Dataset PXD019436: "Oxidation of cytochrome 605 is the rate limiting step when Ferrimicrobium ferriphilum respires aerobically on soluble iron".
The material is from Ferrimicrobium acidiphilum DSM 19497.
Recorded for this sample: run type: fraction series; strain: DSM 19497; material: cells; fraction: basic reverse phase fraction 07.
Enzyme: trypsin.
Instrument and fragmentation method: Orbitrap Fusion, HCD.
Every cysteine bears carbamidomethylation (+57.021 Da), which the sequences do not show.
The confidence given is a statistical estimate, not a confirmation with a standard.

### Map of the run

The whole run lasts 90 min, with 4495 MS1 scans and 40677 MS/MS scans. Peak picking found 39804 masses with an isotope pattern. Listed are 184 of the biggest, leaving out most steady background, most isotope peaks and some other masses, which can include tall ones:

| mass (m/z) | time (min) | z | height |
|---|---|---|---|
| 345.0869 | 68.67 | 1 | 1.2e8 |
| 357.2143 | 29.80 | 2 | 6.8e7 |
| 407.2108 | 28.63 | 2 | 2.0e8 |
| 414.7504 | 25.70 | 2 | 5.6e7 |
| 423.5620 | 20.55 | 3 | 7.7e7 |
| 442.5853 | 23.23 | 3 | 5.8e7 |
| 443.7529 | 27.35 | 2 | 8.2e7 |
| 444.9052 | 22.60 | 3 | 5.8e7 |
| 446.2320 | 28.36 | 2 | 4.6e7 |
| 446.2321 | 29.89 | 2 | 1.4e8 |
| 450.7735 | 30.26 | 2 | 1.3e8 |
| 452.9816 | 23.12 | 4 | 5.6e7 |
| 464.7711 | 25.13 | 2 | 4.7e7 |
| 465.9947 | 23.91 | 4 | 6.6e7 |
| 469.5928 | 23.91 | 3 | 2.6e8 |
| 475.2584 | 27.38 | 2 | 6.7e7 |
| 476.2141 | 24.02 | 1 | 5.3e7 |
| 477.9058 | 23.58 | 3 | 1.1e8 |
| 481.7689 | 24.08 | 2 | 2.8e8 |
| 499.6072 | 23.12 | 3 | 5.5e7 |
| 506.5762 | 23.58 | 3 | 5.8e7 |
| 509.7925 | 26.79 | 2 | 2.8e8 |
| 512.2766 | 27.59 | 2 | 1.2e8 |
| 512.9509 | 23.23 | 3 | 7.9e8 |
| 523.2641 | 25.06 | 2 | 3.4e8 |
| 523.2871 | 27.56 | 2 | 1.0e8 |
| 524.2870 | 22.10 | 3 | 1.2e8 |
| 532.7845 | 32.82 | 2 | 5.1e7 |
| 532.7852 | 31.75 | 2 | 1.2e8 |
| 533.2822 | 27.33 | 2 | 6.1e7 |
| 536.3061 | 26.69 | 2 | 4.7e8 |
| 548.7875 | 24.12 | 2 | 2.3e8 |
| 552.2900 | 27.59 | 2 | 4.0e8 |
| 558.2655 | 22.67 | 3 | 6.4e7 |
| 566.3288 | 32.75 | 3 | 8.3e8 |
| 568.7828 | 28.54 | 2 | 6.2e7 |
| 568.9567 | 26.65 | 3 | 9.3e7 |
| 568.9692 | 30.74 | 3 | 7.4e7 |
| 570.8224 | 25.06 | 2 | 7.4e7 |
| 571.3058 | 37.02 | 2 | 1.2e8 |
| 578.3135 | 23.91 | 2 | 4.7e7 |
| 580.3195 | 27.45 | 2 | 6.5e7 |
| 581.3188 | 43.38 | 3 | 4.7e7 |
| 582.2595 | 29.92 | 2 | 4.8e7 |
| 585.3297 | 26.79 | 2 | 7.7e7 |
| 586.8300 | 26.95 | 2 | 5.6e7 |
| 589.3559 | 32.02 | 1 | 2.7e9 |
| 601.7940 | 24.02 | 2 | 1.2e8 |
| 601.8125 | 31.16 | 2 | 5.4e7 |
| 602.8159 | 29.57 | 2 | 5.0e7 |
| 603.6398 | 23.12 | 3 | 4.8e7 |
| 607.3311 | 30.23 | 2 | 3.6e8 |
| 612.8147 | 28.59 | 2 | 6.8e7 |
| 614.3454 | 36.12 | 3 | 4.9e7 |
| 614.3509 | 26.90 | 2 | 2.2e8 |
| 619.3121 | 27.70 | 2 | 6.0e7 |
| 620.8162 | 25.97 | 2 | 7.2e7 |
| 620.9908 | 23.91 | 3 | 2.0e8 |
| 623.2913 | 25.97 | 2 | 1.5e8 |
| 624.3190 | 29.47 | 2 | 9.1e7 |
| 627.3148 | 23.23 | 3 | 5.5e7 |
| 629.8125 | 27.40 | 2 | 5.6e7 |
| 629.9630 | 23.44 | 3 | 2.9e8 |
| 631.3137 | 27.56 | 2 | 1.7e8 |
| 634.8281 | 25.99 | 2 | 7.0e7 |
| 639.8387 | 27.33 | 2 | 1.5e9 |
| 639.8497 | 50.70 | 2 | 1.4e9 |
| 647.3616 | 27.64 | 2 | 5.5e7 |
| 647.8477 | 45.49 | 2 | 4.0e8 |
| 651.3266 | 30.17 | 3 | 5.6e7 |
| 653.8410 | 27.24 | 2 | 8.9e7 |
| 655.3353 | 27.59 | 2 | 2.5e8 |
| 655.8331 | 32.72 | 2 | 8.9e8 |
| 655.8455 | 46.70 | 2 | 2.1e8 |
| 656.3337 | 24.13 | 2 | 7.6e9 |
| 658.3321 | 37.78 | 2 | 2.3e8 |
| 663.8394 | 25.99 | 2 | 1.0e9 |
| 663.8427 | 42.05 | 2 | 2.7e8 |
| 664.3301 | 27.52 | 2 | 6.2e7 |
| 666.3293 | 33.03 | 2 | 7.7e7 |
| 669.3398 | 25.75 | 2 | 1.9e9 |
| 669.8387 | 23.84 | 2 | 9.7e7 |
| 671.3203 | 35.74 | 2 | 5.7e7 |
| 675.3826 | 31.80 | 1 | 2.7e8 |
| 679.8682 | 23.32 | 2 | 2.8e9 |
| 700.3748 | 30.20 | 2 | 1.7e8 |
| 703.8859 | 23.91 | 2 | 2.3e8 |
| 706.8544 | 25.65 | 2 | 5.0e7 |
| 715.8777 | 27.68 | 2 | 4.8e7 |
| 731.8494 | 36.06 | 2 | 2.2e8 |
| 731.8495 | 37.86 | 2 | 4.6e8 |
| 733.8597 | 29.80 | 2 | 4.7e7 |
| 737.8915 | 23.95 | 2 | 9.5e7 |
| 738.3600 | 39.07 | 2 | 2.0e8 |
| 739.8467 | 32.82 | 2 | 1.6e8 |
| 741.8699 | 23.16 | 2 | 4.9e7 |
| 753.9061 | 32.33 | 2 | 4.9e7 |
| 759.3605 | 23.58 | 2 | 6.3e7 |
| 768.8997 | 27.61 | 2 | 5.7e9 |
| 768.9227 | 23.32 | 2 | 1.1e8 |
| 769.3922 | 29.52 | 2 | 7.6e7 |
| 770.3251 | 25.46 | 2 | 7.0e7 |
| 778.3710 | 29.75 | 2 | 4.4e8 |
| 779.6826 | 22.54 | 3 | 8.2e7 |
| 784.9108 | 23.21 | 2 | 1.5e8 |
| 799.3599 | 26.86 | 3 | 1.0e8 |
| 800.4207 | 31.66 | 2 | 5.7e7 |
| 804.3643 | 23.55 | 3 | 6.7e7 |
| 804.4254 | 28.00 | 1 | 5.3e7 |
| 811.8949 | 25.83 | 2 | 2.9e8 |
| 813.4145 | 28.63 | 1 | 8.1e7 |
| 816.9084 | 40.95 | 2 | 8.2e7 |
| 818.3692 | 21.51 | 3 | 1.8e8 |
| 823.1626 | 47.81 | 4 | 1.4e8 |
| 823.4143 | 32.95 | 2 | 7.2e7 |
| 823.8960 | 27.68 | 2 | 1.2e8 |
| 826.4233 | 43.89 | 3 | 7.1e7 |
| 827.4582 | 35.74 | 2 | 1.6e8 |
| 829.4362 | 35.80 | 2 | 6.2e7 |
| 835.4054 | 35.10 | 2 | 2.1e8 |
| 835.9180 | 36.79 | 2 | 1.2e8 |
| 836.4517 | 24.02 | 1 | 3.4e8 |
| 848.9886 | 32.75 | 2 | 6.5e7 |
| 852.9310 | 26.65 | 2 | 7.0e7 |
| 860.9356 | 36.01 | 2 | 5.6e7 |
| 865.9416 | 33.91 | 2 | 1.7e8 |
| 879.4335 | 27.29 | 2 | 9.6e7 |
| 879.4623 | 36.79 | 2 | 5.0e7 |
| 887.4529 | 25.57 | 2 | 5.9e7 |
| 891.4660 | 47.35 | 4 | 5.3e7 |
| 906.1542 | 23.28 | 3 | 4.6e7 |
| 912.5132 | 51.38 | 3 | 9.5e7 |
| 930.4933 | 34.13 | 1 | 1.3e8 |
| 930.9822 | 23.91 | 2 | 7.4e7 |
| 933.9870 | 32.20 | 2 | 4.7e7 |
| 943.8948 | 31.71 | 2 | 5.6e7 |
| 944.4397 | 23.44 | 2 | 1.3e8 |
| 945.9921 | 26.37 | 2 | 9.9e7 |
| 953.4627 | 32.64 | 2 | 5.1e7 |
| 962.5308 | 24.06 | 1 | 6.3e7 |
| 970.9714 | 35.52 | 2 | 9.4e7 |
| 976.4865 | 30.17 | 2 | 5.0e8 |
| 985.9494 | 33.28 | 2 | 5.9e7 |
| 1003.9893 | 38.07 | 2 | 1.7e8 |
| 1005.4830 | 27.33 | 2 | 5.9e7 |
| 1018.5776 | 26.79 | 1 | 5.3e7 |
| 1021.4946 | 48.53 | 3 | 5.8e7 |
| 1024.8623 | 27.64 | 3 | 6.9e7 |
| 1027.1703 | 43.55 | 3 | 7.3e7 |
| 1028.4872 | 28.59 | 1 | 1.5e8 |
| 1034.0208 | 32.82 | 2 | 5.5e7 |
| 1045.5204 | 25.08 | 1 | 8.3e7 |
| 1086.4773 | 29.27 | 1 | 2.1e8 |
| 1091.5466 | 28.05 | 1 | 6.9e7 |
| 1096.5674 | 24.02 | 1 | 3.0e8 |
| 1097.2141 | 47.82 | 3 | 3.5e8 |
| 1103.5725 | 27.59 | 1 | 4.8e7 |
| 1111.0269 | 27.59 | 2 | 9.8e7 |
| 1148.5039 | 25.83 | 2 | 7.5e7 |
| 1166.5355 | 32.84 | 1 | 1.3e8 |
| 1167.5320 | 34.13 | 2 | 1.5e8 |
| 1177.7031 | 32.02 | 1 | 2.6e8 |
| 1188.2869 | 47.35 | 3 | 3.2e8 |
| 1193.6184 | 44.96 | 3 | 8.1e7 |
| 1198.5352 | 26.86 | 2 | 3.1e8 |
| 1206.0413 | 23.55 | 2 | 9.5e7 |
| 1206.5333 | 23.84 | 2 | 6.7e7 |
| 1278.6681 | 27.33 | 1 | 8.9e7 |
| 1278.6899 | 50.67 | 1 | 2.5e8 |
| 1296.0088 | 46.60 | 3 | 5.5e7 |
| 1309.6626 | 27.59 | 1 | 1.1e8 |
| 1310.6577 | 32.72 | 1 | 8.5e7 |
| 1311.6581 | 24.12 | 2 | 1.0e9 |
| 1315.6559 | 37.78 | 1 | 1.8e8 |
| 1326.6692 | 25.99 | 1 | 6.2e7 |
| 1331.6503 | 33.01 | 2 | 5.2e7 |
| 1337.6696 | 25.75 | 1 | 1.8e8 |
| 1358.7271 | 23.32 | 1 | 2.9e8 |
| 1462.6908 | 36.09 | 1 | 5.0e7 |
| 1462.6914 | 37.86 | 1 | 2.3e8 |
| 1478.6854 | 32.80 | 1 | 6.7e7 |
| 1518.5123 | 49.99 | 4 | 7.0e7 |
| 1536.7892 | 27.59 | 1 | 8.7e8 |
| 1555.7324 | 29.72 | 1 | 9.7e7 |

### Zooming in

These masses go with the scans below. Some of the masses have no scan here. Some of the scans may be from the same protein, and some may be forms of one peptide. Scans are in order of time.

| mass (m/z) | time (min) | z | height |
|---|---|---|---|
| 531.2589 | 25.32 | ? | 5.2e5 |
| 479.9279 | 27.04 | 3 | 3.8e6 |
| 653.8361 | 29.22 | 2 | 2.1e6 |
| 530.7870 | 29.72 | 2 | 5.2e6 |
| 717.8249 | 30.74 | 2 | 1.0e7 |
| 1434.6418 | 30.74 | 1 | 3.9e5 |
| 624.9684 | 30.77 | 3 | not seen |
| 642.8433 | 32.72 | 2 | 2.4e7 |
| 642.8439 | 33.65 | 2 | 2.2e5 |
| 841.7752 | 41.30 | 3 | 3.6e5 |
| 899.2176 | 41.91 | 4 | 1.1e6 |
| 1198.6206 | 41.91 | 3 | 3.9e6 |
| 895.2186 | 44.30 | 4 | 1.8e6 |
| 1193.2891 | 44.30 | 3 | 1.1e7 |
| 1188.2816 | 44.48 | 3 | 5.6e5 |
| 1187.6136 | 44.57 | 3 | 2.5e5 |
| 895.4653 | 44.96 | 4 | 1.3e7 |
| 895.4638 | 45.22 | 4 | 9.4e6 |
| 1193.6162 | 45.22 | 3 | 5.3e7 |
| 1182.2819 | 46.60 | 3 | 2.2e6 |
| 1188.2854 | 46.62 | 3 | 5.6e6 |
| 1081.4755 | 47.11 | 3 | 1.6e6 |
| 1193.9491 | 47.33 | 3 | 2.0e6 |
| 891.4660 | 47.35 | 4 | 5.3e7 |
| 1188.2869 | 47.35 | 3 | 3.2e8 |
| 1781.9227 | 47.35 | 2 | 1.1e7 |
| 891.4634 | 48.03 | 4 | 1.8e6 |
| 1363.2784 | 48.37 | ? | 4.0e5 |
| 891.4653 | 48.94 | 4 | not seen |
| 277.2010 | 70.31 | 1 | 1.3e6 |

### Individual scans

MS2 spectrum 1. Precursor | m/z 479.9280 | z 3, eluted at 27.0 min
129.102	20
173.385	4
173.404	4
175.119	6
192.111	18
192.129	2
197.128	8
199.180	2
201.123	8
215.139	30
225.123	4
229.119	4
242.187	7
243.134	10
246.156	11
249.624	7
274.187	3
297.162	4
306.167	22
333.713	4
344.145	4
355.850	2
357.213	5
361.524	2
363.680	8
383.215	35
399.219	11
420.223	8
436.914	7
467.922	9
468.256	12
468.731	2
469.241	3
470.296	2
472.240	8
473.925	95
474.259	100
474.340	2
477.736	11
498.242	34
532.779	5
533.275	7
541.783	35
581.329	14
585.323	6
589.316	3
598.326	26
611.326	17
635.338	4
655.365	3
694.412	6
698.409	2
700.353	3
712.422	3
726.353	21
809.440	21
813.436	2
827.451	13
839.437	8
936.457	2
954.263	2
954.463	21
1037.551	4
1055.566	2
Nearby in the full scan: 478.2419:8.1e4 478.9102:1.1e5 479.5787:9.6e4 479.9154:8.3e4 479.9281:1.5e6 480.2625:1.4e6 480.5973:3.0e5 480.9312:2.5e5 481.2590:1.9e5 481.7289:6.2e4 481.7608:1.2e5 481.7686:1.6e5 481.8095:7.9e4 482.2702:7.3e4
Possible peptides:
- ELLKDIDLDHAR	99%
Source protein: D-amino acid dehydrogenase small subunit (dadA, A0A0D8FRL8)
Explained peaks:
y1	175.119
y3 2+	192.111
int. DI-CO	201.123
a2	215.139
b2-H2O	225.123
int. DI	229.119
int. LK	242.187
b2	243.134
y2	246.156
y4 2+	249.624
y5-H2O 2+	297.162
y5 2+	306.167
int. DID	344.145
int. LKD	357.213
y9 3+	361.524
y6 2+	363.680
y3	383.215
y10 3+	399.219
y7 2+	420.223
y11 3+	436.914
y8-H2O 2+	468.731
int. LLKD	470.296
int. KDID	472.240
precursor-H2O 3+	473.925
precursor-H2O 3+ iso1	474.259
y8 2+	477.736
y4	498.242
y9-H2O 2+	532.779
y9-NH3 2+	533.275
y9 2+	541.783
b5-H2O	581.329
y10-H2O 2+	589.316
y10 2+	598.326
y5	611.326
b6-H2O	694.412
b6	712.422
y6	726.353
b7-H2O	809.440
b7	827.451
y7	839.437
y8-H2O	936.457
y8	954.463
b9-H2O	1037.551
b9	1055.566

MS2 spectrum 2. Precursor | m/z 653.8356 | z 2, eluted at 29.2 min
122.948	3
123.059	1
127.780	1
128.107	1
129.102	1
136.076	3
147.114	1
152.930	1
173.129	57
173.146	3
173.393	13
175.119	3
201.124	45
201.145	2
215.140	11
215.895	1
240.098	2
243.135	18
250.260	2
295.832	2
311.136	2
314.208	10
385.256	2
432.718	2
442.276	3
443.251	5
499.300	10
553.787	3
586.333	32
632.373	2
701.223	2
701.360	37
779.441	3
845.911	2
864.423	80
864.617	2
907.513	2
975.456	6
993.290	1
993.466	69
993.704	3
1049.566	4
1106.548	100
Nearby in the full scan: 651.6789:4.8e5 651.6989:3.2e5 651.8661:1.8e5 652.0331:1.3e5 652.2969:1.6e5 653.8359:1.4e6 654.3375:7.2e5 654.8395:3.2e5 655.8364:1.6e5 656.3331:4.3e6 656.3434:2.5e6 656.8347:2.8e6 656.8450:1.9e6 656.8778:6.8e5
Possible peptides:
- TVLEYDSGGPLR	99%
Source protein: Uncharacterized protein (FEAC_24950, A0A0D8FU75)
Explained peaks:
Imm-Y	136.076
a2	173.129
y1	175.119
b2	201.124
int. LE-CO	215.140
int. LE	243.135
b3	314.208
y3	385.256
y8 2+	432.718
y4	442.276
b4	443.251
y5	499.300
y6	586.333
y7	701.360
y8	864.423
y9-H2O	975.456
y9	993.466
y10	1106.548

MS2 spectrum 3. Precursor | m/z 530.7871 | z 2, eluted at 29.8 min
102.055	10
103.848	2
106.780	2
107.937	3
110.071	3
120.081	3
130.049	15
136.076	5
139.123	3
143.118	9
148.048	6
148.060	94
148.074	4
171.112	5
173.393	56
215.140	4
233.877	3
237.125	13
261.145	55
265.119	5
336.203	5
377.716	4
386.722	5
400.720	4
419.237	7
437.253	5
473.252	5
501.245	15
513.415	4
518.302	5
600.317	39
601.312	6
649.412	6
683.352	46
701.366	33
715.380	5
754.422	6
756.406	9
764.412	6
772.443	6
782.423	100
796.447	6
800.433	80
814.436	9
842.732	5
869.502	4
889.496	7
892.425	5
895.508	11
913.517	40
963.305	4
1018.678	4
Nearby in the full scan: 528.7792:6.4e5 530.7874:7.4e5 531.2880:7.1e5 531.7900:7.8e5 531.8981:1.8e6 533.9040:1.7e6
Possible peptides:
- TYVHVTVLE	99%
Source protein: Uncharacterized protein (FEAC_24950, A0A0D8FU75)
Explained peaks:
Imm-E	102.055
Imm-H	110.071
y1-H2O	130.049
Imm-Y	136.076
y1	148.060
a2	237.125
y2	261.145
b2	265.119
int. VHV	336.203
b7 2+	400.720
int. VHVT	437.253
a4	473.252
b4	501.245
b5	600.317
b6-H2O	683.352
b6	701.366
b7-H2O	782.423
b7	800.433
b8-H2O	895.508
b8	913.517

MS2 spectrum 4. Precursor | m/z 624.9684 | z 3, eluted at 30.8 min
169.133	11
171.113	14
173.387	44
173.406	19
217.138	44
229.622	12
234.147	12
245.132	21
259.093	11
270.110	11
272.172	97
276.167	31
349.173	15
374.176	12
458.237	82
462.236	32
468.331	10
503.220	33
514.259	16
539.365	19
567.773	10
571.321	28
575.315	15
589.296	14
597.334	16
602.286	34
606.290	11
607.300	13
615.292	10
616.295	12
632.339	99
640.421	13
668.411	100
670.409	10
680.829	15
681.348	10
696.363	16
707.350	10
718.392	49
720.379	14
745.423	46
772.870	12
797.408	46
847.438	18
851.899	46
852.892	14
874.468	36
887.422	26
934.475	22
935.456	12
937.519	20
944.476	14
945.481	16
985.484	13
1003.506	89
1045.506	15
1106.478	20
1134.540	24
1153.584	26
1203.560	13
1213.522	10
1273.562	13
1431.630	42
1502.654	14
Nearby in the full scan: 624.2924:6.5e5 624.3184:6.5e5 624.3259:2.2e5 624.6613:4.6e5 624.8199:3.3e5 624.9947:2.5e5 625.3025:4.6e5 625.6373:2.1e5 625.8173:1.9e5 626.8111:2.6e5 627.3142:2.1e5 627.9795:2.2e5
Possible peptides:
- VAGTMEFRGPDDPLDPR	85%
- something else	15%
Source protein: D-amino acid dehydrogenase small subunit (dadA, A0A0D8FRL8)
Explained peaks:
b2	171.113
y2	272.172
y5	597.334
y12 2+	707.350
y13 2+	772.870
y15 2+	851.899
y16 2+	887.422
Probably mixed in: RVLVAEPGDSEFLPGER (3+), giving y4 458.237, b4 468.331, b5 539.365, y5 571.321, b6 668.411, y6 718.392, y7 847.438, b9 937.519, b11 1153.584, y11 1203.560

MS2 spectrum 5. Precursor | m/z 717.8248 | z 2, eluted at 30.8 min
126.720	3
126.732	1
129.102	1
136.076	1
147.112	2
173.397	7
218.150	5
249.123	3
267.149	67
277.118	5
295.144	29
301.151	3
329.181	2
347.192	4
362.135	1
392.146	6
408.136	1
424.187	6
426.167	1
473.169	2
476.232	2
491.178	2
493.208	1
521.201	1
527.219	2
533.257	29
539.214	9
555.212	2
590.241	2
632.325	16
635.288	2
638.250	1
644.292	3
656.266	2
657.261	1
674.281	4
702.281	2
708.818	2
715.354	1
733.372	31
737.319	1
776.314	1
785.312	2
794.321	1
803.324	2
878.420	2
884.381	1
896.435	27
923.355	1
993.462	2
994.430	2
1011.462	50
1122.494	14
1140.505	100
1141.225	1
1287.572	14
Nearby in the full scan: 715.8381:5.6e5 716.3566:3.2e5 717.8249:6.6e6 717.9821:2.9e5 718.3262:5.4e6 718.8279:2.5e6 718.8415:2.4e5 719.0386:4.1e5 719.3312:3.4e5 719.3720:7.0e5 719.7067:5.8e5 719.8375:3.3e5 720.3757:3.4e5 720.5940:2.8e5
Possible peptides:
- FFEDYTVGEEAK	99%
Source protein: Bifunctional aldehyde dehydrogenase/enoyl-CoA hydratase (FEAC_01770, A0A0D8FY84)
Explained peaks:
y1-H2O	129.102
Imm-Y	136.076
y1	147.112
y2	218.150
int. FE-CO	249.123
a2	267.149
int. FE	277.118
b2	295.144
y3-H2O	329.181
y3	347.192
int. FED	392.146
b3	424.187
y4	476.232
b4-H2O	521.201
y5	533.257
b4	539.214
int. FEDY	555.212
y6	632.325
y11-H2O 2+	635.288
y11 2+	644.292
a5	674.281
b5	702.281
precursor-H2O 2+	708.818
y7	733.372
b6-H2O	785.312
b6	803.324
y8-H2O	878.420
b7-H2O	884.381
y8	896.435
y9-NH3	994.430
y9	1011.462
y10-H2O	1122.494
y10	1140.505
y11	1287.572

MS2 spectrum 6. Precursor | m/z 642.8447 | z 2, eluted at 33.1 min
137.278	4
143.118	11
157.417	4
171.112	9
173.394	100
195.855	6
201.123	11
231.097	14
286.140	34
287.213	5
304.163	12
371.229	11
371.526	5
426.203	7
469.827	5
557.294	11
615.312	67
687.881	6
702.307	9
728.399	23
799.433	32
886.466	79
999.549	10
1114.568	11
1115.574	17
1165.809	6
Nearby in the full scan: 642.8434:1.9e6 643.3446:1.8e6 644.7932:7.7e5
Possible peptides:
- GIDISALPVDER	99%
Source protein: Vegetative protein 296 (sufC1, A0A0D8FYZ6)
Explained peaks:
a2	143.118
b2	171.112
int. IS	201.123
b3	286.140
y2	304.163
b6	557.294
y5	615.312
y6	728.399
y7	799.433
y8	886.466
y9	999.549
y10	1114.568

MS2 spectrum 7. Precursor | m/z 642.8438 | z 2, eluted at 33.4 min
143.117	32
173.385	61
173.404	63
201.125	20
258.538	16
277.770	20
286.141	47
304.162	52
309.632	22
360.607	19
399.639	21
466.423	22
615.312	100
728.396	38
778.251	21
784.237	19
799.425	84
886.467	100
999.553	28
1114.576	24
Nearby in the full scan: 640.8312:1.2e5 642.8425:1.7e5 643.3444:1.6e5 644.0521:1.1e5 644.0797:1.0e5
Same precursor as scan 6 and at about the same time. Recurring here: scan 6's b3, y2, y5, y6, y7, y8, y9 and y10.
Possible peptides:
- GIDISALPVDER	99%
Source protein: Vegetative protein 296 (sufC1, A0A0D8FYZ6)
Explained peaks:
a2	143.117
int. IS	201.125
b3	286.141
y2	304.162
y5	615.312
y6	728.396
y7	799.425
y8	886.467
y9	999.553
y10	1114.576

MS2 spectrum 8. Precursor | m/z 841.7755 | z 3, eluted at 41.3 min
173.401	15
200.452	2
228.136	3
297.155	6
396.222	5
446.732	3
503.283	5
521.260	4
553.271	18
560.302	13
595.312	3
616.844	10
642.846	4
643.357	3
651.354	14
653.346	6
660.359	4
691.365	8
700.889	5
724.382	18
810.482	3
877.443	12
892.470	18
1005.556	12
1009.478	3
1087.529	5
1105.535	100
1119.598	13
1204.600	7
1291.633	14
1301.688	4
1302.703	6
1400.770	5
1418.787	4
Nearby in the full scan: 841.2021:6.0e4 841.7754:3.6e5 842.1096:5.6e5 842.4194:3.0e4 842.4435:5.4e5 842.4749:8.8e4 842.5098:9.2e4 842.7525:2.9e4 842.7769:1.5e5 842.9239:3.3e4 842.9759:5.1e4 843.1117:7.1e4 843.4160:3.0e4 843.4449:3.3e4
Possible peptides:
- IAHTMVAPALNLSVPMWGLSGTEK	90%
Source protein: Uncharacterized protein (FEAC_24950, A0A0D8FU75)
Explained peaks:
int. LN	228.136
int. PALN	396.222
b10 2+	503.283
y5	521.260
y10 2+	553.271
b11 2+	560.302
b12 2+	616.844
b13-H2O 2+	651.354
b6	653.346
b13 2+	660.359
y7	691.365
b14-H2O 2+	700.889
b7	724.382
y8	877.443
b9	892.470
b10	1005.556
y10-H2O	1087.529
y10	1105.535
b11	1119.598
y11	1204.600
y12	1291.633
b13-H2O	1301.688
b13-NH3	1302.703
b14-H2O	1400.770
b14	1418.787

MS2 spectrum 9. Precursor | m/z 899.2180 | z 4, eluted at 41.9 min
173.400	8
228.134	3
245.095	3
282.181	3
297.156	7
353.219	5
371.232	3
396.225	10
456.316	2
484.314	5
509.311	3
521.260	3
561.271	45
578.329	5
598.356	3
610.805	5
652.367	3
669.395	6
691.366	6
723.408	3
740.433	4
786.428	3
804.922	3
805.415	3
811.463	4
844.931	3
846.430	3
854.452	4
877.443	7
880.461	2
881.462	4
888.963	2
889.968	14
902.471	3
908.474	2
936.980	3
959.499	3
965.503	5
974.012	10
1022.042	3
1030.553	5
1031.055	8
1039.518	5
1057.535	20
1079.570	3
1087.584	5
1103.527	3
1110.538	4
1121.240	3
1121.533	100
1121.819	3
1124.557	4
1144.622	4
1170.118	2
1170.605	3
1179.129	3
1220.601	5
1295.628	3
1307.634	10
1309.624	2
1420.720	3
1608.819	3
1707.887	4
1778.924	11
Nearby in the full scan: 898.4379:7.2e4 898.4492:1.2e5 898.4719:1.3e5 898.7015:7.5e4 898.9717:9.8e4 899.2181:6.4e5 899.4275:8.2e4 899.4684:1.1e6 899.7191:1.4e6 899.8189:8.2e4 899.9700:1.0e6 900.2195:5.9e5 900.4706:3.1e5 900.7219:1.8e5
Against scan 8, this peptide measures about 1070.54 Da heavier. Shared peaks include scan 8's y5, y7 and y8.
Possible peptides:
- AVSLLNAAAGNGIAHTM[Oxidation]VAPALNLSVPM[Oxidation]WGLSGTEK	99%
Source protein: Uncharacterized protein (FEAC_24950, A0A0D8FU75)
Explained peaks:
int. LN	228.134
int. PM[Oxidation]	245.095
int. PAL	282.181
b4-H2O	353.219
b4	371.232
int. PALN	396.225
a5	456.316
b5	484.314
int. PALNL	509.311
y5	521.260
y10 2+	561.271
b6	598.356
y11 2+	610.805
b7-NH3	652.367
b7	669.395
y7	691.366
b8-NH3	723.408
b8	740.433
b17 2+	804.922
b9	811.463
b18 2+	854.452
y8	877.443
b19-NH3 2+	881.462
b19 2+	889.968
y17 2+	908.474
b11-NH3	965.503
b21 2+	974.012
b22-NH3 2+	1022.042
b22 2+	1030.553
b22 2+ iso1	1031.055
y10-CH4SO	1057.535
b23 2+	1087.584
y10-H2O	1103.527
y10	1121.533
b25-NH3 2+	1179.129
y11	1220.601
y12	1307.634
y13	1420.720
b17	1608.819
b18	1707.887
b19	1778.924

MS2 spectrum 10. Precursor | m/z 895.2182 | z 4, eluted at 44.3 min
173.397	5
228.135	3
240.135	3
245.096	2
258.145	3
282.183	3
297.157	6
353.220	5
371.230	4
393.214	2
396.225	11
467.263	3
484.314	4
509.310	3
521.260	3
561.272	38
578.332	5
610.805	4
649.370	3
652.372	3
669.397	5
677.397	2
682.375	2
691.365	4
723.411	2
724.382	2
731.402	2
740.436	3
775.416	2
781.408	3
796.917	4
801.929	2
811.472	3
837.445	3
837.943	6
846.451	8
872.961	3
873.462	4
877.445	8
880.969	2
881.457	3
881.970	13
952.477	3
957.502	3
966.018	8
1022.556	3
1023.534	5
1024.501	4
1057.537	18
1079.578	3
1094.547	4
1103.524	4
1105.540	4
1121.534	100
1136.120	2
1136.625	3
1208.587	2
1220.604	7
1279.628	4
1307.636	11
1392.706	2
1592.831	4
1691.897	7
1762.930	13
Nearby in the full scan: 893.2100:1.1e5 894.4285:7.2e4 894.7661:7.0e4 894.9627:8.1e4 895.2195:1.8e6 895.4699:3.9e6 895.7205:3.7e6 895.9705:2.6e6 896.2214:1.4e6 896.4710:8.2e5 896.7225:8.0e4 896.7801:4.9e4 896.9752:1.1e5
Compared with scan 9, the neutral mass is about 16.00 Da lighter. Shared peaks include scan 9's y5, y7, y8, y10, y10 2+, y11, y11 2+ and y12. Moved by the same mass, divided by the ion's charge: scan 9's b17 to 1592.831, b17 2+ to 796.917, b18 to 1691.897, b18 2+ to 846.451, b19 to 1762.930.
Possible peptides:
- AVSLLNAAAGNGIAHTMVAPALNLSVPM[Oxidation]WGLSGTEK	99%
Source protein: Uncharacterized protein (FEAC_24950, A0A0D8FU75)
Explained peaks:
int. LN	228.135
b3-H2O	240.135
int. PM[Oxidation]	245.096
b3	258.145
int. PAL	282.183
b4-H2O	353.220
b4	371.230
int. PALN	396.225
b5	484.314
int. PALNL	509.310
y5	521.260
y10 2+	561.272
y11 2+	610.805
b7-NH3	652.372
b7	669.397
y7	691.365
b8-NH3	723.411
b16 2+	731.402
b8	740.436
b17 2+	796.917
b9	811.472
b18-H2O 2+	837.445
b18-NH3 2+	837.943
b18 2+	846.451
b19-H2O 2+	872.961
b19-NH3 2+	873.462
y8	877.445
b19 2+	881.970
b21-NH3 2+	957.502
b21 2+	966.018
b22 2+	1022.556
y10-CH4SO	1057.537
b23 2+	1079.578
y10-H2O	1103.524
y10	1121.534
b24 2+	1136.120
b24 2+ iso1	1136.625
y11	1220.604
y12	1307.636
b17	1592.831
b18	1691.897
b19	1762.930

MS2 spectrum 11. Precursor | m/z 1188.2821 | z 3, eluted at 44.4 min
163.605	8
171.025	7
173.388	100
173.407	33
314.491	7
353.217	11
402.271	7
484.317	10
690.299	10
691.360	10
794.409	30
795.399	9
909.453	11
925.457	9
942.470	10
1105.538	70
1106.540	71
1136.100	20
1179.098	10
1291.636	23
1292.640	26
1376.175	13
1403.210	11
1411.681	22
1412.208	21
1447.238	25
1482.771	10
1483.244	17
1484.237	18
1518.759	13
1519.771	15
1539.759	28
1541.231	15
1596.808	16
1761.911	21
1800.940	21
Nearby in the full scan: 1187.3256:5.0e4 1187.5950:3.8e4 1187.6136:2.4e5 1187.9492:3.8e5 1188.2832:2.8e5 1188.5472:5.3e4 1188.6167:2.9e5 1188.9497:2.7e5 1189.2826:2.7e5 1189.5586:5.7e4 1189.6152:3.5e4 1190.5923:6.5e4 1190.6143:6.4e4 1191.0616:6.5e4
Possible peptides:
- AVSLLNAAAGN[Deamidated]GIAHTMVAPALNLSVPMWGLSGTEK	40%
- AVSLLNAAAGNGIAHTMVAPALN[Deamidated]LSVPMWGLSGTEK	10%
- something else	50%
Source protein: Uncharacterized protein (FEAC_24950, A0A0D8FU75), if the peptide is right
Explained peaks (best match):
b4-H2O	353.217
y7	691.360
y10	1105.538
y10 iso1	1106.540
y12	1291.636
y12 iso1	1292.640
y28-H2O 2+	1403.210
y28 2+	1412.208
y30 2+	1483.244
y14	1518.759
y14 iso1	1519.771
y32 2+	1596.808

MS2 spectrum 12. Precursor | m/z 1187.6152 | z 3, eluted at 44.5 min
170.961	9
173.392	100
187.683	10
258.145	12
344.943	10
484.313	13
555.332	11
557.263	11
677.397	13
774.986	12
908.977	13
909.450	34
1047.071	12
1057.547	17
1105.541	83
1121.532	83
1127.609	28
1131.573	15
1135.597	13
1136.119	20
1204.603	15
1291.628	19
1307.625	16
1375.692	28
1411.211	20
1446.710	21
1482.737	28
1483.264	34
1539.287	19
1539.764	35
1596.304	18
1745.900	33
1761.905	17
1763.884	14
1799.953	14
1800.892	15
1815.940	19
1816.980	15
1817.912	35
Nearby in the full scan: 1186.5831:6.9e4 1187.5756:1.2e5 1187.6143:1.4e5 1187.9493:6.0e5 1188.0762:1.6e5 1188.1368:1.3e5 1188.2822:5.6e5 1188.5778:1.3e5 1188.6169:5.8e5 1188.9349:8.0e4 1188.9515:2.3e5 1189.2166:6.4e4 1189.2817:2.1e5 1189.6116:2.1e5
Possible peptides:
- AVSLLNAAAGN[Ammonia-loss]GIAHTMVAPALNLSVPM[Oxidation]WGLSGTEK	15%
- AVSLLNAAAGN[Ammonia-loss]GIAHTM[Oxidation]VAPALNLSVPMWGLSGTEK	15%
- something else	70%
Source protein: Uncharacterized protein (FEAC_24950, A0A0D8FU75), if the peptide is right
Explained peaks (best match):
b3	258.145
b5	484.313
y10	1121.532
b24 2+	1127.609
b13	1135.597
y23-H2O 2+	1204.603
y12	1307.625
y27 2+	1375.692
y28 2+	1411.211
y29 2+	1446.710
y31 2+	1539.287
b19	1745.900
y17	1815.940

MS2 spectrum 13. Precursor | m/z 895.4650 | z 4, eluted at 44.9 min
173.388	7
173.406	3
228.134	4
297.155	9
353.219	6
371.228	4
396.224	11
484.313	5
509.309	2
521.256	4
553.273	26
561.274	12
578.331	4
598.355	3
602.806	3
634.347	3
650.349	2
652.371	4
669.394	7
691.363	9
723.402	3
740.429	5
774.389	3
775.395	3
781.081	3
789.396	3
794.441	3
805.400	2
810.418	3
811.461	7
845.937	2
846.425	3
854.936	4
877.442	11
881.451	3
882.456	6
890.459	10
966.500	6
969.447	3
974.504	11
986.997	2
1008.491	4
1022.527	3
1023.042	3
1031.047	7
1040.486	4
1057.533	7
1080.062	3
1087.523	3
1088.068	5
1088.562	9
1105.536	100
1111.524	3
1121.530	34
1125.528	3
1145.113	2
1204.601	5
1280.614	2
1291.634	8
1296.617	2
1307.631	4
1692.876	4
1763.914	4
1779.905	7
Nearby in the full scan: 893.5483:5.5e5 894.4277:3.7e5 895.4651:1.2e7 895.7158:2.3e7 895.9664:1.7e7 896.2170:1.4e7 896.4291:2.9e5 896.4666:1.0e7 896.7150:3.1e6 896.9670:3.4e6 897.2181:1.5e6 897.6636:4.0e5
Compared with scan 10, this peptide measures about 0.99 Da heavier. Shared peaks include scan 10's b4, b5, b7, b8, b9, y5, y7 and y8.
Possible peptides:
- AVSLLNAAAGN[Deamidated]GIAHTM[Oxidation]VAPALNLSVPMWGLSGTEK	80%
- something else	20%
Source protein: Uncharacterized protein (FEAC_24950, A0A0D8FU75), if the peptide is right
Explained peaks:
int. LN	228.134
b4-H2O	353.219
b4	371.228
int. PALN	396.224
b5	484.313
int. PALNL	509.309
y5	521.256
y10 2+	553.273
b6	598.355
y11 2+	602.806
y6	634.347
b7-NH3	652.371
b7	669.394
y7	691.363
b8-NH3	723.402
b8	740.429
b9-NH3	794.441
b17 2+	805.400
b9	811.461
b18-H2O 2+	845.937
b18-NH3 2+	846.425
b18 2+	854.936
y8	877.442
b19-H2O 2+	881.451
b19 2+	890.459
b11-NH3	966.500
b21 2+	974.504
y9	1008.491
b12-H2O	1022.527
b22 2+	1031.047
y10-H2O	1087.523
b23 2+	1088.068
b23 2+ iso1	1088.562
y10	1105.536
y11	1204.601
y12	1291.634
b19	1779.905

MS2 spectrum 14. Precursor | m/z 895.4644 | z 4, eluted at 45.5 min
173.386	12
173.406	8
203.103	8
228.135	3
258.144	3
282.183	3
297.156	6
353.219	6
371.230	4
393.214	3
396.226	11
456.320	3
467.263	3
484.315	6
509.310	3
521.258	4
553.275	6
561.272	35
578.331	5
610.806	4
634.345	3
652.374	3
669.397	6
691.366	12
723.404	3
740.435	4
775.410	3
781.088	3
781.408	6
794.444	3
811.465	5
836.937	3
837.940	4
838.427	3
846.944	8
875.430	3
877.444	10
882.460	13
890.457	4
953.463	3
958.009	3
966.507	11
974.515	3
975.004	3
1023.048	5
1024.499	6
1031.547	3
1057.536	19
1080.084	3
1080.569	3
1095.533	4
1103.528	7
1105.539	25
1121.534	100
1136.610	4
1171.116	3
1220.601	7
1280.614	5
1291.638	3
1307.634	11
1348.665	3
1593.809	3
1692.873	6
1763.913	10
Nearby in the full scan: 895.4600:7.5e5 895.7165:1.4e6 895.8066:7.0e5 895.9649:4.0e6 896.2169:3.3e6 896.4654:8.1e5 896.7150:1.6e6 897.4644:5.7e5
Against scan 10, the neutral mass is about 0.98 Da heavier. Recurring here: scan 10's y5, y7, y8, y10, y10 2+, y11, y11 2+ and y12. Shifted by that mass, divided by the ion's charge: scan 10's b17 to 1593.809, b18 to 1692.873, b18 2+ to 846.944, b19 to 1763.913, b19 2+ to 882.460.
Possible peptides:
- AVSLLNAAAGN[Deamidated]GIAHTMVAPALNLSVPM[Oxidation]WGLSGTEK	75%
- AVSLLNAAAGN[Deamidated]GIAHTMVAPALNLSVP[Oxidation]MWGLSGTEK	5%
- something else	20%
Source protein: Uncharacterized protein (FEAC_24950, A0A0D8FU75)
Explained peaks (best match):
int. LN	228.135
b3	258.144
int. PAL	282.183
b4-H2O	353.219
b4	371.230
int. PALN	396.226
a5	456.320
b5	484.315
int. PALNL	509.310
y5	521.258
y10 2+	561.272
y11 2+	610.806
y6	634.345
b7-NH3	652.374
b7	669.397
y7	691.366
b8-NH3	723.404
b8	740.435
b9-NH3	794.444
b9	811.465
b18-H2O 2+	837.940
b18-NH3 2+	838.427
b18 2+	846.944
y8	877.444
b19 2+	882.460
b21 2+	966.507
b22 2+	1023.048
y10-CH4SO	1057.536
b23 2+	1080.084
y10-H2O	1103.528
y10	1121.534
b24 2+	1136.610
b25-H2O 2+	1171.116
y11	1220.601
y12	1307.634
b17	1593.809
b18	1692.873
b19	1763.913

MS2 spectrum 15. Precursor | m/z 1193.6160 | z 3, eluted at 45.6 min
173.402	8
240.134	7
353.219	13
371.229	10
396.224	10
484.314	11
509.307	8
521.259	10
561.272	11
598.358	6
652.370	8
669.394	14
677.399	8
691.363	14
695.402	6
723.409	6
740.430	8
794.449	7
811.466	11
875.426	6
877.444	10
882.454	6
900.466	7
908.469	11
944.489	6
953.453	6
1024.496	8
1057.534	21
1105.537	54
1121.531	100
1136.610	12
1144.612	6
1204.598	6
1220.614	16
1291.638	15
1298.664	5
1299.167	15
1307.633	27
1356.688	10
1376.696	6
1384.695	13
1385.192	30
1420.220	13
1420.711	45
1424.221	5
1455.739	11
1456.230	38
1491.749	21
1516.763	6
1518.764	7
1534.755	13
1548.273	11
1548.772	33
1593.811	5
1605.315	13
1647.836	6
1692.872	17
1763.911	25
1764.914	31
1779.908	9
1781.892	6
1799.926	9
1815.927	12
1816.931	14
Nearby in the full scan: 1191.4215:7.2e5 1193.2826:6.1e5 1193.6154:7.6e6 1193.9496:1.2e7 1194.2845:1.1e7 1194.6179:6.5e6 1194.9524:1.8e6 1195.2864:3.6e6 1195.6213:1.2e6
Relative to scan 10, this peptide measures about 0.98 Da heavier. Recurring here: that scan's b9, y5, y7, y8, y10, y10 2+, y11 and y12. Moved by the same mass, divided by the ion's charge: that scan's b17 to 1593.811, b18 to 1692.872, b19 to 1763.911, b19 2+ to 882.454, b24 2+ to 1136.610.
Possible peptides:
- AVSLLNAAAGN[Deamidated]GIAHTMVAPALNLSVPM[Oxidation]WGLSGTEK	80%
- something else	20%
Source protein: Uncharacterized protein (FEAC_24950, A0A0D8FU75), if the peptide is right
Explained peaks:
b3-H2O	240.134
b4-H2O	353.219
b4	371.229
int. PALN	396.224
b5	484.314
int. PALNL	509.307
y5	521.259
y10 2+	561.272
b6	598.358
b7-NH3	652.370
b7	669.394
y7	691.363
b8-NH3	723.409
b8	740.430
b9-NH3	794.449
b9	811.466
y8	877.444
b19 2+	882.454
y17 2+	908.469
y10-CH4SO	1057.534
y10	1121.531
b24 2+	1136.610
y23-H2O 2+	1204.598
y11	1220.614
y25 2+	1298.664
y25 2+ iso1	1299.167
y12	1307.633
y27 2+	1384.695
y27 2+ iso1	1385.192
y28 2+	1420.220
y13	1420.711
y29 2+	1455.739
y14-H2O	1516.763
y14	1534.755
y31 2+	1548.273
y31 2+ iso1	1548.772
b17	1593.811
y15	1647.836
b18	1692.872
b19	1763.911
b19 iso1	1764.914
y17	1815.927
y17 iso1	1816.931

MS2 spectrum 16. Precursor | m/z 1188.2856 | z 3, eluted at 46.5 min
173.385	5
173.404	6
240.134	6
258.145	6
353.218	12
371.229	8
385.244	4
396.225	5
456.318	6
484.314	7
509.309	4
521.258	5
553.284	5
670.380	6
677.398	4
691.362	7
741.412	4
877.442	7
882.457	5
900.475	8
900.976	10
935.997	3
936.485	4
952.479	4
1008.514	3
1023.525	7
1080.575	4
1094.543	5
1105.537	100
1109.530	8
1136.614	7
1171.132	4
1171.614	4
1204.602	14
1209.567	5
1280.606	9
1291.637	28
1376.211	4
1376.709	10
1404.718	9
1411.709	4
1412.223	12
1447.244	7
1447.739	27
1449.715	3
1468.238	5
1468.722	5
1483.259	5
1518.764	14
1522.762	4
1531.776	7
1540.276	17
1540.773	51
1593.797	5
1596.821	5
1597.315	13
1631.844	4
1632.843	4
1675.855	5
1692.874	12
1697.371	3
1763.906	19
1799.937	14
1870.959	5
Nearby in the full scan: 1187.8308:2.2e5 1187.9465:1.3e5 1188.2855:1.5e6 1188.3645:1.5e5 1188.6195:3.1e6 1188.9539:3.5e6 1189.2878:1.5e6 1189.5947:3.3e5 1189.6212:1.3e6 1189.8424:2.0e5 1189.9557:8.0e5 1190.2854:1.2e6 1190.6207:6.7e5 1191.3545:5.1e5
Against scan 10, the neutral mass is about 15.01 Da lighter. Shared peaks include that scan's b3, b4, b5, y5, y7 and y8.
Possible peptides:
- AVSLLN[Deamidated]AAAGNGIAHTMVAPALNLSVPMWGLSGTEK	80%
- AVSLLNAAAGN[Deamidated]GIAHTMVAPALNLSVPMWGLSGTEK	5%
- something else	15%
Source protein: Uncharacterized protein (FEAC_24950, A0A0D8FU75)
Explained peaks (best match):
b3-H2O	240.134
b3	258.145
b4-H2O	353.218
b4	371.229
int. PALN	396.225
a5	456.318
b5	484.314
int. PALNL	509.309
y5	521.258
b7	670.380
y7	691.362
b8	741.412
y8	877.442
b19 2+	882.457
y17 2+	900.475
y17 2+ iso1	900.976
y18 2+	935.997
b12-NH3	1023.525
y10	1105.537
b24 2+	1136.614
b25-H2O 2+	1171.132
b25-NH3 2+	1171.614
y11	1204.602
y12	1291.637
y27 2+	1376.211
y27 2+ iso1	1376.709
y13	1404.718
y28 2+	1411.709
y28 2+ iso1	1412.223
y29 2+	1447.244
y14	1518.764
y31-NH3 2+	1531.776
y31 2+	1540.276
y31 2+ iso1	1540.773
b17	1593.797
y32 2+	1596.821
y32 2+ iso1	1597.315
y15	1631.844
y15 iso1	1632.843
b18-NH3	1675.855
b18	1692.874
b19	1763.906
y17	1799.937
y18	1870.959

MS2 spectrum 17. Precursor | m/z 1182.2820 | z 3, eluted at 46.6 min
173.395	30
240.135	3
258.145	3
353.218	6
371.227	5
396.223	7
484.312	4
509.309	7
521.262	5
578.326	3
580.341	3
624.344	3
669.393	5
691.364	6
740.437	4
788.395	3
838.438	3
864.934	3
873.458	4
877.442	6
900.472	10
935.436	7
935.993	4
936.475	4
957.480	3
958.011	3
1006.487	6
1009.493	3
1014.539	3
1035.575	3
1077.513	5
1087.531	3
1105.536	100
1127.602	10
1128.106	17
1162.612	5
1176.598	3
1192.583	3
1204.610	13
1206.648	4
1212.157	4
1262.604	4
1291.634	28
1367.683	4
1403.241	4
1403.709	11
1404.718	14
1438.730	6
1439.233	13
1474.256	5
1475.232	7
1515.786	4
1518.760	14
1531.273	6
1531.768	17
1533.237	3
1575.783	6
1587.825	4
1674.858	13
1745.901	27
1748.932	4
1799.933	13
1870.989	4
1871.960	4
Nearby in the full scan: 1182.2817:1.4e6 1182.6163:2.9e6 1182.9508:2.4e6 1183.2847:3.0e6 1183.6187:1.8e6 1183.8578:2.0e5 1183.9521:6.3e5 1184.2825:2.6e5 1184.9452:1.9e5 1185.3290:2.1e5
Relative to scan 10, this peptide measures about 33.02 Da lighter. Shared peaks include scan 10's b3, b4, b5, b7, b8, y5, y7 and y8.
Possible peptides:
- AVSLLNAAAGN[Ammonia-loss]GIAHTMVAPALNLSVPMWGLSGTEK	70%
- something else	30%
Source protein: Uncharacterized protein (FEAC_24950, A0A0D8FU75), if the peptide is right
Explained peaks:
b3-H2O	240.135
b3	258.145
b4-H2O	353.218
b4	371.227
int. PALN	396.223
b5	484.312
int. PALNL	509.309
y5	521.262
b6-H2O	580.341
b7	669.393
y7	691.364
b8	740.437
b17 2+	788.395
b19-NH3 2+	864.934
b19 2+	873.458
y8	877.442
y17 2+	900.472
y18 2+	935.993
b21 2+	957.480
y10-H2O	1087.531
y10	1105.536
b24 2+	1127.602
b24 2+ iso1	1128.106
b25-NH3 2+	1162.612
precursor-NH3 3+	1176.598
y11	1204.610
b14	1206.648
b26-NH3 2+	1212.157
y12	1291.634
y27 2+	1367.683
y13	1404.718
y29 2+	1438.730
y29 2+ iso1	1439.233
y30 2+	1474.256
y14	1518.760
y31 2+	1531.273
y31 2+ iso1	1531.768
b17	1575.783
y32 2+	1587.825
b18	1674.858
b19	1745.901
y17	1799.933
y18	1870.989

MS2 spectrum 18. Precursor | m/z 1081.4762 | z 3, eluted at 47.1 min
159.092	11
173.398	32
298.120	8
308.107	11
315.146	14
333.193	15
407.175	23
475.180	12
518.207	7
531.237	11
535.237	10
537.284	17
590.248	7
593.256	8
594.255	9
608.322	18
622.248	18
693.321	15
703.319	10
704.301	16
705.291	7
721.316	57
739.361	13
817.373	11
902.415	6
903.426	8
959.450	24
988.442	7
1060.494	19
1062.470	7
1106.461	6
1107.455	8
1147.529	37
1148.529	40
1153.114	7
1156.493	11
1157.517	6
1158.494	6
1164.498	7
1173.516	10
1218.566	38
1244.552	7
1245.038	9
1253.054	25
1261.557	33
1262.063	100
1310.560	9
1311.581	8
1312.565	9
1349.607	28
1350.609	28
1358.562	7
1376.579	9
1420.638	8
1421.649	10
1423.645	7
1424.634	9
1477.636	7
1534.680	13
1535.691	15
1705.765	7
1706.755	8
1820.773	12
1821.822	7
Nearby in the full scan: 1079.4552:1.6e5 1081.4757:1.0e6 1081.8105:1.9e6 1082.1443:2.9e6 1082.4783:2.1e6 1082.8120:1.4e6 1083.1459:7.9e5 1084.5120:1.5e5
Possible peptides:
- WQCFVPCGAGFLNGNGGAMASTGYMAGFWK	99%
Source protein: Uncharacterized protein (FEAC_24950, A0A0D8FU75)
Explained peaks:
Imm-W	159.092
b2-NH3	298.120
int. CF	308.107
b2	315.146
y2	333.193
int. CFV	407.175
b3	475.180
int. QCFV	535.237
y4	537.284
a4	594.255
y5	608.322
b4	622.248
a5	693.321
b5	721.316
y6	739.361
y7	902.415
y8	959.450
y9	1060.494
b9	1106.461
b9 iso1	1107.455
y10	1147.529
y10 iso1	1148.529
y11	1218.566
y25-NH3 2+	1253.054
y25 2+	1261.557
b11	1310.560
y12	1349.607
y12 iso1	1350.609
y13	1420.638
y13 iso1	1421.649
b12	1423.645
y15	1534.680
y15 iso1	1535.691
y17	1705.765
y17 iso1	1706.755

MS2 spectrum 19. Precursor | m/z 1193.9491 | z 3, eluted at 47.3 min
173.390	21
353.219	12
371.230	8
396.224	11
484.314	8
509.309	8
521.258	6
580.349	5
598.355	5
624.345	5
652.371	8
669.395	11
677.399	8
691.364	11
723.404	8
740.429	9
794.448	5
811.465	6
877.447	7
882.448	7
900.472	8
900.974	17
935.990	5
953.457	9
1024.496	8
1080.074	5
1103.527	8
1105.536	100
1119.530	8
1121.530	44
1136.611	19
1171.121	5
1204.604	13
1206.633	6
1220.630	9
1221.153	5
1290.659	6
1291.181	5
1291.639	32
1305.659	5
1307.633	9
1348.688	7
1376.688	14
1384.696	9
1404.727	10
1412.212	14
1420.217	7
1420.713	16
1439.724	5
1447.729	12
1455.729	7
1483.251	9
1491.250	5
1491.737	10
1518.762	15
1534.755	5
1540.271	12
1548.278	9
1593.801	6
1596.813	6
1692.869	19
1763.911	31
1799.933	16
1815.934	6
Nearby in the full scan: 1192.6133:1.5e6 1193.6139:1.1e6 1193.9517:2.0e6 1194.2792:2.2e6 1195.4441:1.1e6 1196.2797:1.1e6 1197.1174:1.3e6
Possible peptides:
- AVSLLNAAAGN[Deamidated]GIAHTMVAPALNLSVPM[Oxidation]WGLSGTEK picked at isotope +1	90%
Source protein: Uncharacterized protein (FEAC_24950, A0A0D8FU75)
Explained peaks:
b4-H2O	353.219
b4	371.230
int. PALN	396.224
b5	484.314
int. PALNL	509.309
y5	521.258
b6-H2O	580.349
b6	598.355
b7-NH3	652.371
b7	669.395
y7	691.364
b8-NH3	723.404
b8	740.429
b9-NH3	794.448
b9	811.465
y8	877.447
b19 2+	882.448
b23 2+	1080.074
y10-H2O	1103.527
y10	1121.530
b24 2+	1136.611
b25-H2O 2+	1171.121
y23-H2O 2+	1204.604
b14-H2O	1206.633
b26-NH3 2+	1221.153
y12	1307.633
y27 2+	1384.696
y28 2+	1420.217
y13	1420.713
y29 2+	1455.729
y30 2+	1491.250
y14	1534.755
y31 2+	1548.278
b17	1593.801
b18	1692.869
b19	1763.911
y17	1815.934

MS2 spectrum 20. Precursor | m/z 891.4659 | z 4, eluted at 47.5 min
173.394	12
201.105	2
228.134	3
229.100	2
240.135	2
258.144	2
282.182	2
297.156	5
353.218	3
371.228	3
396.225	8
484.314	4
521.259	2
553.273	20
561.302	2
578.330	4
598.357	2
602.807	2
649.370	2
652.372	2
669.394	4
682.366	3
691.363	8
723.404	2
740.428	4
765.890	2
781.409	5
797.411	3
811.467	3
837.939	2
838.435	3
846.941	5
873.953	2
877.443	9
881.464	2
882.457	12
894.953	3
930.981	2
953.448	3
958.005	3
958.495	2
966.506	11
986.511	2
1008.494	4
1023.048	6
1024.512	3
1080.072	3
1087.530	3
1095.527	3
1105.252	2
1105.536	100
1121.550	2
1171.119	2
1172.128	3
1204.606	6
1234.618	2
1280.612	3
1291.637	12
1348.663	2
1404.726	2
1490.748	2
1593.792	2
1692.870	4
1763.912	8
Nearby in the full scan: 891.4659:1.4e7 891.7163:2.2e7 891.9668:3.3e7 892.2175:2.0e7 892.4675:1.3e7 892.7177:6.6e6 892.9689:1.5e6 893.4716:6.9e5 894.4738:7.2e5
Against scan 10, the neutral mass is about 15.01 Da lighter. Recurring here: scan 10's b4, b5, b7, b8, b9, y5, y7 and y8.
Possible peptides:
- AVSLLNAAAGN[Deamidated]GIAHTMVAPALNLSVPMWGLSGTEK	85%
- something else	15%
Source protein: Uncharacterized protein (FEAC_24950, A0A0D8FU75)
Explained peaks:
int. PM-CO	201.105
int. LN	228.134
int. PM	229.100
b3-H2O	240.135
b3	258.144
int. PAL	282.182
b4-H2O	353.218
b4	371.228
int. PALN	396.225
b5	484.314
y5	521.259
y10 2+	553.273
b6	598.357
y11 2+	602.807
b7-NH3	652.372
b7	669.394
y7	691.363
b8-NH3	723.404
b8	740.428
b17 2+	797.411
b9	811.467
b18-H2O 2+	837.939
b18-NH3 2+	838.435
b18 2+	846.941
b19-NH3 2+	873.953
y8	877.443
b19 2+	882.457
b20 2+	930.981
b21-NH3 2+	958.005
b21 2+	966.506
y9	1008.494
b22 2+	1023.048
b23 2+	1080.072
y10-H2O	1087.530
y10	1105.536
b25-H2O 2+	1171.119
y11	1204.606
y12	1291.637
y13	1404.726
b17	1593.792
b18	1692.870
b19	1763.912

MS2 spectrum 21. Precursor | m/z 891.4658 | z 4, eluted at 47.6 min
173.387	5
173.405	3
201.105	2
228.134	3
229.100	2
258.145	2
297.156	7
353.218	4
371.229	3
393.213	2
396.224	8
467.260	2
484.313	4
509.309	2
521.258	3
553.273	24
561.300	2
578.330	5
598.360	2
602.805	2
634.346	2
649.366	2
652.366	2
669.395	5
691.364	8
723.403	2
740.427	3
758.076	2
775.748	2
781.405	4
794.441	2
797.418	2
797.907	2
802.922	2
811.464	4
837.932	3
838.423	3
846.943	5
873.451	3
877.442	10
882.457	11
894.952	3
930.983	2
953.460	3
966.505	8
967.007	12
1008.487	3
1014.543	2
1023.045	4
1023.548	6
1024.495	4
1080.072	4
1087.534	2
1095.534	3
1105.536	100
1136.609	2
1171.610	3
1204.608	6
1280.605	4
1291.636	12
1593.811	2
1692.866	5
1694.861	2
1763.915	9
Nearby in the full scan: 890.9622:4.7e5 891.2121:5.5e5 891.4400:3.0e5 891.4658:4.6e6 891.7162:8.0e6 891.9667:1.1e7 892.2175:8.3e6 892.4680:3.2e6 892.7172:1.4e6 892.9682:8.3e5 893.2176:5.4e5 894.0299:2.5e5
Same precursor as scan 20 and at about the same time. Shared peaks include scan 20's y7, y8, y9, y10, y10 2+, y11, y11 2+ and y12.
Possible peptides:
- AVSLLNAAAGN[Deamidated]GIAHTMVAPALNLSVPMWGLSGTEK	85%
- something else	15%
Source protein: Uncharacterized protein (FEAC_24950, A0A0D8FU75)
Explained peaks:
int. PM-CO	201.105
int. LN	228.134
int. PM	229.100
b3	258.145
b4-H2O	353.218
b4	371.229
int. PALN	396.224
b5	484.313
int. PALNL	509.309
y5	521.258
y10 2+	553.273
b6	598.360
y11 2+	602.805
y6	634.346
b7-NH3	652.366
b7	669.395
y7	691.364
b8-NH3	723.403
b8	740.427
b9-NH3	794.441
b9	811.464
b18-H2O 2+	837.932
b18-NH3 2+	838.423
b18 2+	846.943
b19-H2O 2+	873.451
y8	877.442
b19 2+	882.457
b20 2+	930.983
b21 2+	966.505
b21 2+ iso1	967.007
y9	1008.487
b22-NH3 2+	1014.543
b22 2+	1023.045
b22 2+ iso1	1023.548
b23 2+	1080.072
y10-H2O	1087.534
y10	1105.536
b24 2+	1136.609
b25-NH3 2+	1171.610
y11	1204.608
y12	1291.636
b17	1593.811
b18	1692.866
b19	1763.915

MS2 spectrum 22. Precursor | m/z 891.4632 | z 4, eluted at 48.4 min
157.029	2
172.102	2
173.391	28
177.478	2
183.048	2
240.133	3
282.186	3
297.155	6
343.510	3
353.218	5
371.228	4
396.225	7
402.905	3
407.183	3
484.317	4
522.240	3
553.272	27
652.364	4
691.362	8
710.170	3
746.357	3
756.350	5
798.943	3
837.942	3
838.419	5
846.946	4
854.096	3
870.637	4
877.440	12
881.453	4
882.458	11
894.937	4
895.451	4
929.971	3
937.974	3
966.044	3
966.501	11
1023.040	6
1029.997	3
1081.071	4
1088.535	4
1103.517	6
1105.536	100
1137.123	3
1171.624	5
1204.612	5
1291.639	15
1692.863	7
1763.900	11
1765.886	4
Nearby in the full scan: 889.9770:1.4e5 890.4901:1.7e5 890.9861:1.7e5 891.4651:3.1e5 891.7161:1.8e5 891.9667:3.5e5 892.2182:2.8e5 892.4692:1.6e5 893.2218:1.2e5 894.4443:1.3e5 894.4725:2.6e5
Same precursor as scan 21. The peaks in common include that scan's b21 2+, b22 2+, y7, y8, y10, y10 2+, y11 and y12.
Possible peptides:
- AVSLLNAAAGN[Deamidated]GIAHTMVAPALNLSVPMWGLSGTEK	70%
- AVSLLN[Deamidated]AAAGNGIAHTMVAPALNLSVPMWGLSGTEK	15%
- something else	15%
Source protein: Uncharacterized protein (FEAC_24950, A0A0D8FU75)
Explained peaks (best match):
b3-H2O	240.133
b4-H2O	353.218
b4	371.228
int. PALN	396.225
b5	484.317
y10 2+	553.272
b7-NH3	652.364
y7	691.362
b18-H2O 2+	837.942
b18-NH3 2+	838.419
b18 2+	846.946
y8	877.440
b19 2+	882.458
b21 2+	966.501
b22 2+	1023.040
y10	1105.536
b25-NH3 2+	1171.624
y11	1204.612
y12	1291.639
b18	1692.863
b19	1763.900

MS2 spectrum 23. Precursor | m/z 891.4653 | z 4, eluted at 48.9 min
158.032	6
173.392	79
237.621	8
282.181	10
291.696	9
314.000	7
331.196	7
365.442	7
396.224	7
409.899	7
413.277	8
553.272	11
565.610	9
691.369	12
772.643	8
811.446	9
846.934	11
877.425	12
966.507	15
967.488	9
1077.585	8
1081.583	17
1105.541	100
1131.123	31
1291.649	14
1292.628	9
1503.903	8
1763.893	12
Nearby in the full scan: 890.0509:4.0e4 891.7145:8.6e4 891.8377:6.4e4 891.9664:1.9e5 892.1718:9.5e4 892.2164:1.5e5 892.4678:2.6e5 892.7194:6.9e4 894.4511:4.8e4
Possible peptides:
- AVSLLNAAAGN[Deamidated]GIAHTMVAPALNLSVPMWGLSGTEK	45%
- AVSLLN[Deamidated]AAAGNGIAHTMVAPALNLSVPMWGLSGTEK	10%
- something else	45%
Source protein: Uncharacterized protein (FEAC_24950, A0A0D8FU75), if the peptide is right
Explained peaks (best match):
int. PAL	282.181
int. PALN	396.224
int. VSLL	413.277
y10 2+	553.272
y7	691.369
b18 2+	846.934
y8	877.425
b21 2+	966.507
y10	1105.541
y12	1291.649
b19	1763.893

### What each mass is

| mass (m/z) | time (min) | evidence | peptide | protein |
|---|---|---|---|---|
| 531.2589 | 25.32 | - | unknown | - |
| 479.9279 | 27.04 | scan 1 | ELLKDIDLDHAR | dadA |
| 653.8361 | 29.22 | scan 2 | TVLEYDSGGPLR | Uncharacterized protein (A0A0D8FU75) |
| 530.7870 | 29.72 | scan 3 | TYVHVTVLE | Uncharacterized protein (A0A0D8FU75) |
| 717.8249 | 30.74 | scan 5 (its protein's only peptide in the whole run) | FFEDYTVGEEAK | Bifunctional aldehyde dehydrogenase/enoyl-CoA hydratase (A0A0D8FY84) (rests on one peptide) |
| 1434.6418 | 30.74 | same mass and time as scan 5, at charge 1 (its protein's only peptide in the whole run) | FFEDYTVGEEAK | Bifunctional aldehyde dehydrogenase/enoyl-CoA hydratase (A0A0D8FY84) (rests on one peptide) |
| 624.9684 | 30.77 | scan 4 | VAGTMEFRGPDDPLDPR | dadA |
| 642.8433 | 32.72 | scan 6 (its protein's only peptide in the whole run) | GIDISALPVDER | sufC1 (rests on one peptide) |
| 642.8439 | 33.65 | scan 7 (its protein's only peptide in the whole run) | GIDISALPVDER | sufC1 (rests on one peptide) |
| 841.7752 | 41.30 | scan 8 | IAHTMVAPALNLSVPMWGLSGTEK | Uncharacterized protein (A0A0D8FU75) |
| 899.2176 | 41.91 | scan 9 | AVSLLNAAAGNGIAHTM[Oxidation]VAPALNLSVPM[Oxidation]WGLSGTEK | Uncharacterized protein (A0A0D8FU75) |
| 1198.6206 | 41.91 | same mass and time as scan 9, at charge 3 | AVSLLNAAAGNGIAHTM[Oxidation]VAPALNLSVPM[Oxidation]WGLSGTEK | Uncharacterized protein (A0A0D8FU75) |
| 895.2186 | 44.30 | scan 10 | AVSLLNAAAGNGIAHTMVAPALNLSVPM[Oxidation]WGLSGTEK | Uncharacterized protein (A0A0D8FU75) |
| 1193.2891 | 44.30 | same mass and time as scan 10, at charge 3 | AVSLLNAAAGNGIAHTMVAPALNLSVPM[Oxidation]WGLSGTEK | Uncharacterized protein (A0A0D8FU75) |
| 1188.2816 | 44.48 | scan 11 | AVSLLNAAAGN[Deamidated]GIAHTMVAPALNLSVPMWGLSGTEK (only a guess) | Uncharacterized protein (A0A0D8FU75), if the peptide is right |
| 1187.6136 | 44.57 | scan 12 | AVSLLNAAAGN[Ammonia-loss]GIAHTMVAPALNLSVPM[Oxidation]WGLSGTEK (only a guess) | Uncharacterized protein (A0A0D8FU75), if the peptide is right |
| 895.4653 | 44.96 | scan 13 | AVSLLNAAAGN[Deamidated]GIAHTM[Oxidation]VAPALNLSVPMWGLSGTEK (uncertain) | Uncharacterized protein (A0A0D8FU75), if the peptide is right |
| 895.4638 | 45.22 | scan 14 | AVSLLNAAAGN[Deamidated]GIAHTMVAPALNLSVPM[Oxidation]WGLSGTEK (site uncertain) | Uncharacterized protein (A0A0D8FU75) |
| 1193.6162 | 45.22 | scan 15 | AVSLLNAAAGN[Deamidated]GIAHTMVAPALNLSVPM[Oxidation]WGLSGTEK (uncertain) | Uncharacterized protein (A0A0D8FU75), if the peptide is right |
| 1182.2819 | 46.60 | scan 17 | AVSLLNAAAGN[Ammonia-loss]GIAHTMVAPALNLSVPMWGLSGTEK (uncertain) | Uncharacterized protein (A0A0D8FU75), if the peptide is right |
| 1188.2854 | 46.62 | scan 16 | AVSLLN[Deamidated]AAAGNGIAHTMVAPALNLSVPMWGLSGTEK (site uncertain) | Uncharacterized protein (A0A0D8FU75) |
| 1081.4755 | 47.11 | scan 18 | WQCFVPCGAGFLNGNGGAMASTGYMAGFWK | Uncharacterized protein (A0A0D8FU75) |
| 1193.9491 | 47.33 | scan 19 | AVSLLNAAAGN[Deamidated]GIAHTMVAPALNLSVPM[Oxidation]WGLSGTEK picked at isotope +1 | Uncharacterized protein (A0A0D8FU75) |
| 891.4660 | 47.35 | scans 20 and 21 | AVSLLNAAAGN[Deamidated]GIAHTMVAPALNLSVPMWGLSGTEK | Uncharacterized protein (A0A0D8FU75) |
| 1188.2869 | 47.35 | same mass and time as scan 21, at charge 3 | AVSLLNAAAGN[Deamidated]GIAHTMVAPALNLSVPMWGLSGTEK | Uncharacterized protein (A0A0D8FU75) |
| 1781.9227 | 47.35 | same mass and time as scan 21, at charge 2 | AVSLLNAAAGN[Deamidated]GIAHTMVAPALNLSVPMWGLSGTEK | Uncharacterized protein (A0A0D8FU75) |
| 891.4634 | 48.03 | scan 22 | AVSLLNAAAGN[Deamidated]GIAHTMVAPALNLSVPMWGLSGTEK (site uncertain) | Uncharacterized protein (A0A0D8FU75) |
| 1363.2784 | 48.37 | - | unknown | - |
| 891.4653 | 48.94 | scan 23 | AVSLLNAAAGN[Deamidated]GIAHTMVAPALNLSVPMWGLSGTEK (only a guess) | Uncharacterized protein (A0A0D8FU75), if the peptide is right |
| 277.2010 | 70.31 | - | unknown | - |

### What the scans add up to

- Scans 1 and 4: 2 peptides of D-amino acid dehydrogenase small subunit (dadA, A0A0D8FRL8). These scans cover residues 307-323 and 334-345 of its 431 residues.
- Scans 2, 3, 8, 9, 10, 14, 16, 18, 19, 20, 21 and 22: 5 peptides of Uncharacterized protein (FEAC_24950, A0A0D8FU75). These scans cover residues 90-106, 127-162 and 194-223 of its 226 residues. Scans 11, 12, 13, 15, 17 and 23 may belong here too.